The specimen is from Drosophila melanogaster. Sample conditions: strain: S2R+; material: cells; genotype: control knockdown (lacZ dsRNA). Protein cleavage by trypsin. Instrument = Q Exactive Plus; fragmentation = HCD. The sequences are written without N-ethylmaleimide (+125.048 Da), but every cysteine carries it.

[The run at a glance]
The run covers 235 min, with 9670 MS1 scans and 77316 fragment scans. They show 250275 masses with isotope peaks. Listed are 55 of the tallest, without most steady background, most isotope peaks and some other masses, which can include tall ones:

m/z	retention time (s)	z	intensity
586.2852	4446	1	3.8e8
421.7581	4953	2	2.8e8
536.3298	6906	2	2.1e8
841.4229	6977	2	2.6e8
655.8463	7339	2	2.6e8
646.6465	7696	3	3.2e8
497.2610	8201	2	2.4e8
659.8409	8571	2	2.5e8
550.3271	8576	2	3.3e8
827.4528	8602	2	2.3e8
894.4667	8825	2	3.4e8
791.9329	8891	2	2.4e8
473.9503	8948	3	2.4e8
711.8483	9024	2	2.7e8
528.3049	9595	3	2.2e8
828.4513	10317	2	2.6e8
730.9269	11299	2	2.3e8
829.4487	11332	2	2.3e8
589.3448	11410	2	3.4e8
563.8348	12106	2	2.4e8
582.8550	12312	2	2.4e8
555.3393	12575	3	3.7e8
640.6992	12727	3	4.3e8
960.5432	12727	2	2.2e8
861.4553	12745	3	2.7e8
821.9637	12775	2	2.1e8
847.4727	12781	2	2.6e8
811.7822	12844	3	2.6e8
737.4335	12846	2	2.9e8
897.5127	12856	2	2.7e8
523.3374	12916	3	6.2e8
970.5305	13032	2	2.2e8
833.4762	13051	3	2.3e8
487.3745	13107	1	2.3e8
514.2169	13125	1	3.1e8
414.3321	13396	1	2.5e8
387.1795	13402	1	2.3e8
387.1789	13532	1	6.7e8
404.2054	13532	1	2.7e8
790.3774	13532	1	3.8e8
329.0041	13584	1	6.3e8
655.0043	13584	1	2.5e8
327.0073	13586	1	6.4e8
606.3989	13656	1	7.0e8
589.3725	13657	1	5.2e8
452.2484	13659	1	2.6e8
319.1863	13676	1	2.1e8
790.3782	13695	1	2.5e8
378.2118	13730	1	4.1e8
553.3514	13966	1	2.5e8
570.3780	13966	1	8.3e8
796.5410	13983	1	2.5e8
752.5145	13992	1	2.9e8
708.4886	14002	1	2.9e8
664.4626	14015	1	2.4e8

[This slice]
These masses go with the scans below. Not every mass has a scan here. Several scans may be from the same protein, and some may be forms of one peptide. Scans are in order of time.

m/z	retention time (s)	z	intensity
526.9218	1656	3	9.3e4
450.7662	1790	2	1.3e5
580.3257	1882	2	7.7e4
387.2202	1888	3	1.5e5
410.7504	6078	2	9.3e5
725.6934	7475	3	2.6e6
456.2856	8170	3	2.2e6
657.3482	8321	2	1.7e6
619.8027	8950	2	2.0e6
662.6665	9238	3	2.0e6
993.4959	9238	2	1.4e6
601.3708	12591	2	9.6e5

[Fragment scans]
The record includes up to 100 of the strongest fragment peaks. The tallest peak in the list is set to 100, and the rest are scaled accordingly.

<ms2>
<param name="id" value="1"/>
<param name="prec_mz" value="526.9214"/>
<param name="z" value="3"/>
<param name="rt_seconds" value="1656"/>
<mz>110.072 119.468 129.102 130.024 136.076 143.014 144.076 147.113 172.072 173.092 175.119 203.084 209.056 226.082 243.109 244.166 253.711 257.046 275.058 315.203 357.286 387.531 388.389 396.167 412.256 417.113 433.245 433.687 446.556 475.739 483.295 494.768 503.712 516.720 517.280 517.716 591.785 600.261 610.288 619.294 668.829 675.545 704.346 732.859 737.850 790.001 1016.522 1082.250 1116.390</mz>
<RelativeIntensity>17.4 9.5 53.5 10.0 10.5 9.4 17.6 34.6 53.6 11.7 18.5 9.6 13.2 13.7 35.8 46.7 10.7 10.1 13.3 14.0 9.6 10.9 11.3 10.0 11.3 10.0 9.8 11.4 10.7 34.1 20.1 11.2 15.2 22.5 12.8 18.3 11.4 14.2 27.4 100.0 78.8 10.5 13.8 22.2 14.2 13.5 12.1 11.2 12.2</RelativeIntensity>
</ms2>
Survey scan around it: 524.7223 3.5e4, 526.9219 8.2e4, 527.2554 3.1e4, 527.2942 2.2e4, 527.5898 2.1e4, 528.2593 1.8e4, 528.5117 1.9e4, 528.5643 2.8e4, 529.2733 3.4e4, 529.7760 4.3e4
Peptide: NGAVGTEHNSEAPAPK - 99%
Matched peaks:
mz,ion
147.113,y1
244.166,y2
315.203,y3
412.256,y4
483.295,y5
475.739,y9++
619.294,y12++
668.829,y13++
704.346,y14++
732.859,y15++
172.072,b2
243.109,b3
129.102,y1-H2O
610.288,y12-H2O++
226.082,b3-NH3
144.076,a2
110.072,imm. H

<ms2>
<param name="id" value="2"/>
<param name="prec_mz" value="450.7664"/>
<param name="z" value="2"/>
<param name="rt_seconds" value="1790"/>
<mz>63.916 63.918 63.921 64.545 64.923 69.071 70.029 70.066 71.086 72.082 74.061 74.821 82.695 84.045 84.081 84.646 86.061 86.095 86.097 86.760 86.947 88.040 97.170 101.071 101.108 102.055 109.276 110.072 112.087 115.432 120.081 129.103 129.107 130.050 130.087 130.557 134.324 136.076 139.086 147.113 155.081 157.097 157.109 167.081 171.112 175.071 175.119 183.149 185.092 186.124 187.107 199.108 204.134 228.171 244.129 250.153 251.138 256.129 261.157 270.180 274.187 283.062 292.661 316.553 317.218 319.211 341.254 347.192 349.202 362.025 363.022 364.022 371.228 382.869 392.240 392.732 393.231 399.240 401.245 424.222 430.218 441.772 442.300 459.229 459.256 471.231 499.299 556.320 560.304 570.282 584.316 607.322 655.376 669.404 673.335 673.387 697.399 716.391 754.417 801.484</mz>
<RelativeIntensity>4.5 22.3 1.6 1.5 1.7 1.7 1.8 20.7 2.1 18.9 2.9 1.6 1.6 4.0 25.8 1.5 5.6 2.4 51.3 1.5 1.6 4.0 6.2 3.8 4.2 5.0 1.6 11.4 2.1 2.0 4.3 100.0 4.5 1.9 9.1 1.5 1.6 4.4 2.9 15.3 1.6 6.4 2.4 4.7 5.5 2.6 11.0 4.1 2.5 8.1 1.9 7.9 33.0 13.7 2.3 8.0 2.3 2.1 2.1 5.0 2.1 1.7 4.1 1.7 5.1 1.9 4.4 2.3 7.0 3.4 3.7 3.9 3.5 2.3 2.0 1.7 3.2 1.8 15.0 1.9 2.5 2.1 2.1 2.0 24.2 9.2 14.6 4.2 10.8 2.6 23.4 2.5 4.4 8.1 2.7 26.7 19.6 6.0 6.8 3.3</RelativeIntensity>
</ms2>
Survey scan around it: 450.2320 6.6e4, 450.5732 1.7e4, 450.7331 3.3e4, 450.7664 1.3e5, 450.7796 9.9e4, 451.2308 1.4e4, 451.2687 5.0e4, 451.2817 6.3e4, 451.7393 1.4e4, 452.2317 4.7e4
Peptide: RAENIIGK - 65%; else anything else - 35%
Matched peaks:
mz,ion
147.113,y1
204.134,y2
317.218,y3
673.387,y6
471.231,b4
584.316,b5
292.661,b5++
697.399,b6
349.202,b6++
754.417,b7
129.103,y1-H2O
130.087,y1-NH3
186.124,y2-H2O
187.107,y2-NH3
655.376,y6-H2O
556.320,a5
669.404,a6
84.045,imm. E-H2O
84.081,imm. K-NH3
86.097,imm. L/I
101.108,imm. K
102.055,imm. E
112.087,imm. R-NH3

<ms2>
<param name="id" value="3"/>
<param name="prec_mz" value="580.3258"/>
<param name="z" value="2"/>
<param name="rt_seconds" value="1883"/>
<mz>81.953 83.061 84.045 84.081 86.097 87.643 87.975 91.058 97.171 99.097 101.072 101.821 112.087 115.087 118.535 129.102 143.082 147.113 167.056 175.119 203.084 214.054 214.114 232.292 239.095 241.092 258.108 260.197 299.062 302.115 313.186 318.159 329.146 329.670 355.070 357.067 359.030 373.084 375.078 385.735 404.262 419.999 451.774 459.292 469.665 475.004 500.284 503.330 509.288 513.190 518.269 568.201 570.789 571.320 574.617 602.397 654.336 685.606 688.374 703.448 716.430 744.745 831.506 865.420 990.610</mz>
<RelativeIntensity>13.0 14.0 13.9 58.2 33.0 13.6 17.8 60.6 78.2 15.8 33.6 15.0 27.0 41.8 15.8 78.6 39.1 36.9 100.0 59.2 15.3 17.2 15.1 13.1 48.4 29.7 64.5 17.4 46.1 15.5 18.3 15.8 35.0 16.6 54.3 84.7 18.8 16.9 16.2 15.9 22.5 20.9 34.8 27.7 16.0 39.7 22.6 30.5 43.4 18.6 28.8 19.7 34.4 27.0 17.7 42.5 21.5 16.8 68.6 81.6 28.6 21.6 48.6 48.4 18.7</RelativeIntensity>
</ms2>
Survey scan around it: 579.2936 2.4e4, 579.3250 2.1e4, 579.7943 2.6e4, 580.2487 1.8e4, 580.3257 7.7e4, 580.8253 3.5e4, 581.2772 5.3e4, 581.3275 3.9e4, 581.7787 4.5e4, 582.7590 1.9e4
Peptide: AADAQTVVTKR - 99%
Matched peaks:
mz,ion
175.119,y1
404.262,y3
503.330,y4
602.397,y5
703.448,y6
831.506,y7
451.774,y8++
509.288,y9++
143.082,b2
258.108,b3
329.146,b4
500.284,y9-H2O++
115.087,a2
571.320,parent-H2O++
84.045,imm. Q-NH3
84.081,imm. K-NH3
101.072,imm. Q
112.087,imm. R-NH3

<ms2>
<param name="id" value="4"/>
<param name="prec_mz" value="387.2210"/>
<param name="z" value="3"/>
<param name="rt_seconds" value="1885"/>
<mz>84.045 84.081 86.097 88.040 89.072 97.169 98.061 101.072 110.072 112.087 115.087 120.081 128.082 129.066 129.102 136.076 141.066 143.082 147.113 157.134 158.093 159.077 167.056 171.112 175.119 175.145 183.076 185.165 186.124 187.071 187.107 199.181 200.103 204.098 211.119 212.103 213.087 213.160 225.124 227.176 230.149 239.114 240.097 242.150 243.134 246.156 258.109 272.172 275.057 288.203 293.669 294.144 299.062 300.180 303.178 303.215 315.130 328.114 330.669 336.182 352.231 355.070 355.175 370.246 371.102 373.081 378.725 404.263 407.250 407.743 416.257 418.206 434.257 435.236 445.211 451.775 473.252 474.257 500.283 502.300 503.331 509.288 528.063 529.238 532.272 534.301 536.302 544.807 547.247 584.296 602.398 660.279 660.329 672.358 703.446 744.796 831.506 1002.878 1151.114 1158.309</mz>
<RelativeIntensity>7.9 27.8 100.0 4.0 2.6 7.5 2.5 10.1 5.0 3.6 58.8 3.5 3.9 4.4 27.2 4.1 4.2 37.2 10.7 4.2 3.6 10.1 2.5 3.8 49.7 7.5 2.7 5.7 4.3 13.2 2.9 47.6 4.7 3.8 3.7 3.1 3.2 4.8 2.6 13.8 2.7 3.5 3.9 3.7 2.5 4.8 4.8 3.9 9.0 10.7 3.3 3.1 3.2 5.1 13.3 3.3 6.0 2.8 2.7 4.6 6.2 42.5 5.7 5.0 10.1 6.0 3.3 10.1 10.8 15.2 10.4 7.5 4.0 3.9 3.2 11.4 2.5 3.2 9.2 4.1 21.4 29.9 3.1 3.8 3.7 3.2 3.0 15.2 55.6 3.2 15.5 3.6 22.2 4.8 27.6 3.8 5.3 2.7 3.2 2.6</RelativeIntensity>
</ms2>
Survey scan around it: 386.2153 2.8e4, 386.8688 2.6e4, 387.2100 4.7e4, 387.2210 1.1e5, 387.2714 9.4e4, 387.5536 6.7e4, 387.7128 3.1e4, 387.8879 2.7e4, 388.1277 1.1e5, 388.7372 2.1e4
The same neutral mass as scan 3, in a different charge state and at about the same time. Shared peaks include that scan's y1, y3, y4, y5, y6, y7, y8++ and y9++.
Peptide: AADAQTVVTKR - 99%
Matched peaks:
mz,ion
175.119,y1
303.215,y2
404.263,y3
503.331,y4
602.398,y5
703.446,y6
352.231,y6++
831.506,y7
416.257,y7++
451.775,y8++
509.288,y9++
544.807,y10++
143.082,b2
258.109,b3
158.093,y1-NH3
407.250,y7-H2O++
407.743,y7-NH3++
500.283,y9-H2O++
240.097,b3-H2O
115.087,a2
315.130,internal-DAQ
84.045,imm. Q-NH3
84.081,imm. K-NH3
88.040,imm. D
101.072,imm. Q
112.087,imm. R-NH3

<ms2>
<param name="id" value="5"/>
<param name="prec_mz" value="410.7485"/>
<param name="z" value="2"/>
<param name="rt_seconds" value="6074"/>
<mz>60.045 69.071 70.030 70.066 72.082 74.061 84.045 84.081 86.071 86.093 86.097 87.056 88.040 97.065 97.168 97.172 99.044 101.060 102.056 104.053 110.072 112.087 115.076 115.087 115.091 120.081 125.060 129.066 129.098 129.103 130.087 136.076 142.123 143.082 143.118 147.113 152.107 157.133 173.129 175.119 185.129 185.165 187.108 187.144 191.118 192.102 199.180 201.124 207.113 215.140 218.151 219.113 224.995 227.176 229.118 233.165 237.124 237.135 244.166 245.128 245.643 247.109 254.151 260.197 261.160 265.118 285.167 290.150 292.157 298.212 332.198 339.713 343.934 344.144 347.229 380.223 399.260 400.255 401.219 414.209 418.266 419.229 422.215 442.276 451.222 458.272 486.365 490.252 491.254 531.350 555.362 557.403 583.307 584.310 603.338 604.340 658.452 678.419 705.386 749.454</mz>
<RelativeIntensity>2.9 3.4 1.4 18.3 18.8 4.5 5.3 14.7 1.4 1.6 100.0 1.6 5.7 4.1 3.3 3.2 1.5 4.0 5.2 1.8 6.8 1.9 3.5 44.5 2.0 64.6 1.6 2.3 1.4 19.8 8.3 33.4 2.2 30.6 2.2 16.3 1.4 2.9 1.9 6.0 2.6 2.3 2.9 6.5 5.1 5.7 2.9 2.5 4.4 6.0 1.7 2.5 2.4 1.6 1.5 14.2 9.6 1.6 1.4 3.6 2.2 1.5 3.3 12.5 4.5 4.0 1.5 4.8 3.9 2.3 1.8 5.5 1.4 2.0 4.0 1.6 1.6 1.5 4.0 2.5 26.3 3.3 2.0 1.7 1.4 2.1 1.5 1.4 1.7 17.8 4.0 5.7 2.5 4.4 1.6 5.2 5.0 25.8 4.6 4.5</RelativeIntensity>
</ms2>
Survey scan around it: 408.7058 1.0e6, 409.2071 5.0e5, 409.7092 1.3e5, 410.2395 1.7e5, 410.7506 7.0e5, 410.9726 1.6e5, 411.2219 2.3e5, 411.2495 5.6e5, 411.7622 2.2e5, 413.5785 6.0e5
Peptide: AAFIASIK - 99%
Matched peaks:
mz,ion
147.113,y1
260.197,y2
347.229,y3
418.266,y4
531.350,y5
678.419,y6
339.713,y6++
749.454,y7
143.082,b2
290.150,b3
129.103,y1-H2O
130.087,y1-NH3
400.255,y4-H2O
201.124,y4-NH3++
115.087,a2
157.133,internal-IA-CO
185.129,internal-IA
191.118,internal-AF-CO
219.113,internal-AF
233.165,internal-FI-CO
261.160,internal-FI
332.198,internal-AFI
419.229,internal-FIAS
60.045,imm. S
84.081,imm. K-NH3
86.097,imm. L/I
120.081,imm. F

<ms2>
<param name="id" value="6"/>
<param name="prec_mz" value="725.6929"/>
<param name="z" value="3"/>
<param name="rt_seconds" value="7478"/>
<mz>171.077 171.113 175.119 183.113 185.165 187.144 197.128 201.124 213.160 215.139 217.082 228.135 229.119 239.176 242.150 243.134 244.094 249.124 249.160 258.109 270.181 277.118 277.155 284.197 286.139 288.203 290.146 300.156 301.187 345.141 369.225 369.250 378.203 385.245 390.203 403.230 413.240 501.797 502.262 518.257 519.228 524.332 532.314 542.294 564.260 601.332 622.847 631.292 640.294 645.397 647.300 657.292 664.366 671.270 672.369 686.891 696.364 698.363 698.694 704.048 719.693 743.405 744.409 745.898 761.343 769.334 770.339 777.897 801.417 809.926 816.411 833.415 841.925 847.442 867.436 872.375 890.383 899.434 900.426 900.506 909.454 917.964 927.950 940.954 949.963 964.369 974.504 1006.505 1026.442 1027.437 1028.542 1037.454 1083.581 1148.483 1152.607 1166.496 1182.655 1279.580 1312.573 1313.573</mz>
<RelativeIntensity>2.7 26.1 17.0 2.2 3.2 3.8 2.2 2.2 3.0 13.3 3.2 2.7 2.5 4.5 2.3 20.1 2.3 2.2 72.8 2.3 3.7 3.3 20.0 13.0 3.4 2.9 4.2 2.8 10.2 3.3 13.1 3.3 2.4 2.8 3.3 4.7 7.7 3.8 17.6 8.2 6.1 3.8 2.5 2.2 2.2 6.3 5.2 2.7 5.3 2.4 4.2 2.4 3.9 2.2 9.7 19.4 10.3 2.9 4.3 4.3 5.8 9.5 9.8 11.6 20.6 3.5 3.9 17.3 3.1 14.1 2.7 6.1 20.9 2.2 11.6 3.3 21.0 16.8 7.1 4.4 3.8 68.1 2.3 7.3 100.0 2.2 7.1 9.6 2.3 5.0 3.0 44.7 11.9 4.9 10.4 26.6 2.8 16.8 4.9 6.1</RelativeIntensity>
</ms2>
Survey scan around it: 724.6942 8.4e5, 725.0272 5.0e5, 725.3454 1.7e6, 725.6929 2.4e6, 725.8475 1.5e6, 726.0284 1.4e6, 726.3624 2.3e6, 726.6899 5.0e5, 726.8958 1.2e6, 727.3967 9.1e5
Peptide: YITDQYM(ox)NQGLQYPLRR - 99%
Matched peaks:
mz,ion
175.119,y1
501.797,y8++
622.847,y10++
696.364,y11++
777.897,y12++
841.925,y13++
899.434,y14++
949.963,y15++
1006.505,y16++
277.155,b2
378.203,b3
524.332,y4-NH3
664.366,y11-CH4SO++
745.898,y12-CH4SO++
809.926,y13-CH4SO++
833.415,y13-NH3++
867.436,y14-CH4SO++
917.964,y15-CH4SO++
940.954,y15-H2O++
974.504,y16-CH4SO++
249.160,a2
719.693,parent-H2O+++
345.141,internal-TDQ
502.262,internal-LQYP
Further peaks fit a co-eluting peptide: AVLEFENEDIDR (2+), giving b2 171.113, b3 284.197, y2 290.146, y3 403.230, b4 413.240, y4 518.257, y5 647.300, y6 761.343, y7 890.383, y8 1037.454, y9 1166.496, y10 1279.580

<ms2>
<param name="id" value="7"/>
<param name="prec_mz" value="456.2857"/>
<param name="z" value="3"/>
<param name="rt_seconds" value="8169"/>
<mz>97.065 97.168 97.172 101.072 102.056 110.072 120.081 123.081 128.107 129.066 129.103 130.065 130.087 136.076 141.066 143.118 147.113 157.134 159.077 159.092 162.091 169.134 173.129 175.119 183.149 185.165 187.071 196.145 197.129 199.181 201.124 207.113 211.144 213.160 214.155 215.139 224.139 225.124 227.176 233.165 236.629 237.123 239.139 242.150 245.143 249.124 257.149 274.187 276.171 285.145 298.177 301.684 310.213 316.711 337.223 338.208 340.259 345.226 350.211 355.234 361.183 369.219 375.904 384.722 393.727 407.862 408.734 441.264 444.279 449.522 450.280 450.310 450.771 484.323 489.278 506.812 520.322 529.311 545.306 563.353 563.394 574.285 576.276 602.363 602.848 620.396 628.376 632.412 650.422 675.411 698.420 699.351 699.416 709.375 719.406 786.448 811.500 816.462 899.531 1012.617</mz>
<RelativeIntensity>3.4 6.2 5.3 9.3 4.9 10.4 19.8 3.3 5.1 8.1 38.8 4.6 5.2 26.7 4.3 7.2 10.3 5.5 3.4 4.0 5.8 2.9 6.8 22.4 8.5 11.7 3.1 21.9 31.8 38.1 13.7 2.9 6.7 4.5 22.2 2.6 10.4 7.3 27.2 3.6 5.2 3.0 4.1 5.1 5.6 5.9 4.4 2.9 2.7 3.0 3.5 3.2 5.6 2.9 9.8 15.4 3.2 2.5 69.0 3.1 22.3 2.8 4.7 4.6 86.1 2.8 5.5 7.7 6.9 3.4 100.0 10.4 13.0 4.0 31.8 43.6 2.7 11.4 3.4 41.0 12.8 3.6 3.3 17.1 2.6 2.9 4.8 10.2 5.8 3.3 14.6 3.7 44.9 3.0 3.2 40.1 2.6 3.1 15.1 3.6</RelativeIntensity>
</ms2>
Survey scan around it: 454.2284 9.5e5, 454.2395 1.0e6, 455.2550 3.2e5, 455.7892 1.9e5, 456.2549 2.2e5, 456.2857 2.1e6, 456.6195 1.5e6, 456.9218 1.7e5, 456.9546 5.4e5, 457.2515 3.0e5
Peptide: QLLLISPLKGER - 99%
Matched peaks:
mz,ion
175.119,y1
361.183,y3
489.278,y4
245.143,y4++
602.363,y5
301.684,y5++
699.416,y6
350.211,y6++
786.448,y7
393.727,y7++
899.531,y8
1012.617,y9
506.812,y9++
563.353,y10++
375.904,y10+++
242.150,b2
355.234,b3
236.629,y4-NH3++
384.722,y7-H2O++
441.264,y8-H2O++
224.139,b2-H2O
225.124,b2-NH3
337.223,b3-H2O
338.208,b3-NH3
450.310,b4-H2O
563.394,b5-H2O
650.422,b6-H2O
101.072,a1
214.155,a2
450.280,parent-H2O+++
159.077,internal-GE-CO
173.129,internal-IS-CO
183.149,internal-PL-CO
187.071,internal-GE
199.181,internal-LL-CO
201.124,internal-IS
211.144,internal-PL
227.176,internal-LL
298.177,internal-ISP
340.259,internal-LLL
102.056,imm. E

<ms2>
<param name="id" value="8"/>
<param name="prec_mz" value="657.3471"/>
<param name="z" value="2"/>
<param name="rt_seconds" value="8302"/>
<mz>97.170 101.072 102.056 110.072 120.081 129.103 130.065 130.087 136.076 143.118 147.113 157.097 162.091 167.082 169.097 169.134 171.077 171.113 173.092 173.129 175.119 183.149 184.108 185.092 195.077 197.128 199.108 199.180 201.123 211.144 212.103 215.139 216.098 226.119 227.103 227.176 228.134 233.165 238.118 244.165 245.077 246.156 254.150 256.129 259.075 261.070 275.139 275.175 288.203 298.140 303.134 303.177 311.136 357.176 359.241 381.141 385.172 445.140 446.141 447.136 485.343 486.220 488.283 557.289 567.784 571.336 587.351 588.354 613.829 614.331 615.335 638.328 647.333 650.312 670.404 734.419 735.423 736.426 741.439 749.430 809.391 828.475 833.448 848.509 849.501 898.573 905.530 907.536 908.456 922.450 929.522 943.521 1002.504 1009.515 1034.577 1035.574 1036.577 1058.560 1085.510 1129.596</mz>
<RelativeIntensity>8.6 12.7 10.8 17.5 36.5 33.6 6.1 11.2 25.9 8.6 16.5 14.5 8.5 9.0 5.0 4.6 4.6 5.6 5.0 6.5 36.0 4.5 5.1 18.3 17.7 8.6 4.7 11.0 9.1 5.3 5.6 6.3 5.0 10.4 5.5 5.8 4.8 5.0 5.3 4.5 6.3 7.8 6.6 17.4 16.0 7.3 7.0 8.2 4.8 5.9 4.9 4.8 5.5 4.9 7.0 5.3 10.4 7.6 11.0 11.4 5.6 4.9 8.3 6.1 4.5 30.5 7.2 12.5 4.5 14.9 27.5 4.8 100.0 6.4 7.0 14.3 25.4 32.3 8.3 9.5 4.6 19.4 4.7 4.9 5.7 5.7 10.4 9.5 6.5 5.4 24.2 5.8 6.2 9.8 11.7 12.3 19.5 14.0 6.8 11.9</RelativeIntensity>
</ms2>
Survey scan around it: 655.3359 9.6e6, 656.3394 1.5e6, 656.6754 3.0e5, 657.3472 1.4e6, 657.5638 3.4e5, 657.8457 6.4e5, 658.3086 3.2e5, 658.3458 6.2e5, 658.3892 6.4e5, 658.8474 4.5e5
Peptide: SPAETSAVPWLR - 99%
Matched peaks:
mz,ion
175.119,y1
288.203,y2
571.336,y4
670.404,y5
741.439,y6
828.475,y7
929.522,y8
1058.560,y9
1129.596,y10
613.829,y11++
185.092,b2
256.129,b3
385.172,b4
486.220,b5
167.082,b2-H2O
238.118,b3-H2O
157.097,a2
228.134,a3
357.176,a4
298.140,internal-PAE
102.056,imm. E

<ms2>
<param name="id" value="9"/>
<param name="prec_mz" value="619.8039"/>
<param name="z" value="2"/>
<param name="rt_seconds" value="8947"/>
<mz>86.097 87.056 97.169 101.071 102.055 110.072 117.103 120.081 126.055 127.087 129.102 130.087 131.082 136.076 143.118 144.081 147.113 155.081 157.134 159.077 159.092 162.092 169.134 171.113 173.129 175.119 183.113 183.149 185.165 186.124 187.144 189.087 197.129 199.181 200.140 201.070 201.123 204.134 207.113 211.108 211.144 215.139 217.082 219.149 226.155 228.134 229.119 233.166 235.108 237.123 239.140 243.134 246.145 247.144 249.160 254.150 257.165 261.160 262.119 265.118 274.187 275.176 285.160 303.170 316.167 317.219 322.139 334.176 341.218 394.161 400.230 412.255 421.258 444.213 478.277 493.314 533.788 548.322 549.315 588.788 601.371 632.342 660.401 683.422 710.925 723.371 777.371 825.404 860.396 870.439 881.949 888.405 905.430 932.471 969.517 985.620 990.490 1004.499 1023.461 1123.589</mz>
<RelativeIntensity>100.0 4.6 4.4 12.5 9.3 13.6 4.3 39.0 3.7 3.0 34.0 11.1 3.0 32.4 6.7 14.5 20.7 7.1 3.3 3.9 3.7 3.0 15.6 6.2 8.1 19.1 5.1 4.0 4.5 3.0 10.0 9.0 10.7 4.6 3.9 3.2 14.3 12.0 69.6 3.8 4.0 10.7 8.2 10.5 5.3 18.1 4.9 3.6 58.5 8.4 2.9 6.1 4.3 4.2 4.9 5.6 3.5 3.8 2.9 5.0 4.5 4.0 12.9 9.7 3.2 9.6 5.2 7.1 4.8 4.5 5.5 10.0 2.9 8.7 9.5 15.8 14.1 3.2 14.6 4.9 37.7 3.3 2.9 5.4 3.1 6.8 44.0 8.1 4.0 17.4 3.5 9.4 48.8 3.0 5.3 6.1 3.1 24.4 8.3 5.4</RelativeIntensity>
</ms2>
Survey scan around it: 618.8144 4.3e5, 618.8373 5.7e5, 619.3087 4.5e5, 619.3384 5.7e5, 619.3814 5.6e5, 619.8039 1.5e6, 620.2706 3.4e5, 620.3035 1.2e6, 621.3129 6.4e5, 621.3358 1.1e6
Peptide: SFVQCAGFVR - 99%
Matched peaks:
mz,ion
175.119,y1
274.187,y2
421.258,y3
478.277,y4
549.315,y5
777.371,y6
905.430,y7
1004.499,y8
235.108,b2
334.176,b3
888.405,y7-NH3
316.167,b3-H2O
207.113,a2
101.071,imm. Q
120.081,imm. F

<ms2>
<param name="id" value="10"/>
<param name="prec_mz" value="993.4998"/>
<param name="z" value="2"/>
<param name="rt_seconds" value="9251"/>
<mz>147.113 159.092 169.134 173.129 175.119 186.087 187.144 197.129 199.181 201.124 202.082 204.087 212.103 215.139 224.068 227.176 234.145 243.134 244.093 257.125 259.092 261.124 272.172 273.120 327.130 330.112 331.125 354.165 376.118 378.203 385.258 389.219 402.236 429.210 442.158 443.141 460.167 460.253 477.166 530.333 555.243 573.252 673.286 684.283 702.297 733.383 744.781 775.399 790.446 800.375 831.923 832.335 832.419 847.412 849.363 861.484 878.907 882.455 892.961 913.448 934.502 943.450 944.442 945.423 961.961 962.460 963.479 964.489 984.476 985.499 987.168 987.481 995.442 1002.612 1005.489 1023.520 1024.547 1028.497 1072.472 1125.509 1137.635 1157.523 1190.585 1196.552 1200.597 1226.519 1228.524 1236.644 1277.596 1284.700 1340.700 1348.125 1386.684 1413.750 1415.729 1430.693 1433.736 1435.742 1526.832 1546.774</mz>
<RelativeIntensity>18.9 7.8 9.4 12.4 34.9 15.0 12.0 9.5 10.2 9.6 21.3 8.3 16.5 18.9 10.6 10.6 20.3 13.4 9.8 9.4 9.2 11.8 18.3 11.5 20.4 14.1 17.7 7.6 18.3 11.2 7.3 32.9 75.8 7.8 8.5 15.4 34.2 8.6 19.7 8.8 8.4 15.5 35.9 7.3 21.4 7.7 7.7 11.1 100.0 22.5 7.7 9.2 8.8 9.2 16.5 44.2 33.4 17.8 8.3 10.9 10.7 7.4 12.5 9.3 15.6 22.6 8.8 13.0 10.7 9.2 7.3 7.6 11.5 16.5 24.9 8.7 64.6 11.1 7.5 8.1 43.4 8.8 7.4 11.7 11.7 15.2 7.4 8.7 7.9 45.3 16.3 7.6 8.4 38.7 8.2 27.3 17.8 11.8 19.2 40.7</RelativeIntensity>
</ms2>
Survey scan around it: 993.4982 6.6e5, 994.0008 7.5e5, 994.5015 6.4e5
Peptide: SNEELEFLYAPYKPASK - 99%
Matched peaks:
mz,ion
147.113,y1
234.145,y2
402.236,y4
530.333,y5
790.446,y7
861.484,y8
1024.547,y9
1137.635,y10
1284.700,y11
1413.750,y12
1526.832,y13
892.961,y15++
202.082,b2
331.125,b3
460.167,b4
573.252,b5
702.297,b6
849.363,b7
1125.509,b9
1196.552,b10
442.158,b4-H2O
443.141,b4-NH3
555.243,b5-H2O
684.283,b6-H2O
832.335,b7-NH3
944.442,b8-H2O
945.423,b8-NH3
215.139,internal-EL-CO
243.134,internal-EL
244.093,internal-NE
259.092,internal-EE
261.124,internal-PY
389.219,internal-PYK
460.253,internal-APYK

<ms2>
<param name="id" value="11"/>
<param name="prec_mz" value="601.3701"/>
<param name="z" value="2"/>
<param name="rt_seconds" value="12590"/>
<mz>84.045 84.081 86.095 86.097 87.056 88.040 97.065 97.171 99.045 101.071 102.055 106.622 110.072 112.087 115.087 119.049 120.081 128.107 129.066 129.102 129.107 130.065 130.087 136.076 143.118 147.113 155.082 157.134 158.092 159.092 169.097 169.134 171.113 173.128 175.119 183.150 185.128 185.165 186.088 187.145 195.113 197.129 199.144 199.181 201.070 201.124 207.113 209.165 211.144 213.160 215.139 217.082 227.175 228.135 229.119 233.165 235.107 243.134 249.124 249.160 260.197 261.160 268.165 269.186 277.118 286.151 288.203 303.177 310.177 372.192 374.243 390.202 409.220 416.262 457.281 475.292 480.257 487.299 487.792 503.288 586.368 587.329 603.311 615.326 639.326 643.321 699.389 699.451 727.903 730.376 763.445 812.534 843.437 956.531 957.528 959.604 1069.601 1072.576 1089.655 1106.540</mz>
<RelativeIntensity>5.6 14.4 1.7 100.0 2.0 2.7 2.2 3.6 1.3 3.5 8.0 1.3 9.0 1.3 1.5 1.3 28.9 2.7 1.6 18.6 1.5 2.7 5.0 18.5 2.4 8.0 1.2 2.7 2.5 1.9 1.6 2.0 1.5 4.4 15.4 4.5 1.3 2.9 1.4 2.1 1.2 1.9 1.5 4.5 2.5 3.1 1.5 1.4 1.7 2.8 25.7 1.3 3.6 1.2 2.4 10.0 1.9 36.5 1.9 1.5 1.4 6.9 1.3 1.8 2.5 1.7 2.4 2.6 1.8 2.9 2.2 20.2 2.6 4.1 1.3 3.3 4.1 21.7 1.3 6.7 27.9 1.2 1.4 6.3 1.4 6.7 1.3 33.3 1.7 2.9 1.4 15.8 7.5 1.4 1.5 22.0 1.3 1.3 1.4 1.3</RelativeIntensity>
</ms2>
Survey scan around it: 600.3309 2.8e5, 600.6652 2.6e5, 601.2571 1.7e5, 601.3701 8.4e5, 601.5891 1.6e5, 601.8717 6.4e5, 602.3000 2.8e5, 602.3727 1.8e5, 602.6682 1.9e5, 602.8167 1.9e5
Peptide: LEFLLVALQR - 99%
Matched peaks:
mz,ion
175.119,y1
303.177,y2
416.262,y3
487.299,y4
586.368,y5
699.451,y6
812.534,y7
959.604,y8
243.134,b2
390.202,b3
503.288,b4
158.092,y1-NH3
286.151,y2-NH3
372.192,b3-H2O
215.139,a2
475.292,a4
143.118,internal-VA-CO
157.134,internal-AL-CO
171.113,internal-VA
185.128,internal-AL
185.165,internal-LV-CO
199.181,internal-LL-CO
213.160,internal-LV
227.175,internal-LL
233.165,internal-FL-CO
249.124,internal-EF-CO
261.160,internal-FL
277.118,internal-EF
374.243,internal-FLL
84.045,imm. E-H2O
86.097,imm. L/I
101.071,imm. Q
102.055,imm. E
112.087,imm. R-NH3
120.081,imm. F

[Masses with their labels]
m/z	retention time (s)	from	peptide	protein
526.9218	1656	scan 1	NGAVGTEHNSEAPAPK	LD12377p (Q9VCX7)
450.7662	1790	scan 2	RAENIIGK (uncertain)	LD12377p (Q9VCX7), if the peptide is right
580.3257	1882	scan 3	AADAQTVVTKR	LD12377p (Q9VCX7)
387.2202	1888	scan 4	AADAQTVVTKR	LD12377p (Q9VCX7)
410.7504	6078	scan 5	AAFIASIK	LD12377p (Q9VCX7)
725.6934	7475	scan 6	YITDQYM(ox)NQGLQYPLRR	LD12377p (Q9VCX7)
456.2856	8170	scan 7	QLLLISPLKGER	LD12377p (Q9VCX7)
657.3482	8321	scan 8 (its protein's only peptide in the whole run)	SPAETSAVPWLR	MFS18 (rests on one peptide)
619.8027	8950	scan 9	SFVQCAGFVR	LD12377p (Q9VCX7)
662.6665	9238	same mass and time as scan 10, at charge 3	SNEELEFLYAPYKPASK	LD12377p (Q9VCX7)
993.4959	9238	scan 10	SNEELEFLYAPYKPASK	LD12377p (Q9VCX7)
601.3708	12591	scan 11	LEFLLVALQR	LD12377p (Q9VCX7)

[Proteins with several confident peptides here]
- Scans 1, 3, 4, 5, 6, 7, 9, 10 and 11: 8 peptides of LD12377p (CG5253, Q9VCX7). These scans cover residues 46-56, 108-123, 275-291, 455-471, 516-527, 749-758, 802-809 and 832-841 of its 948 residues. Scan 2 may belong here too.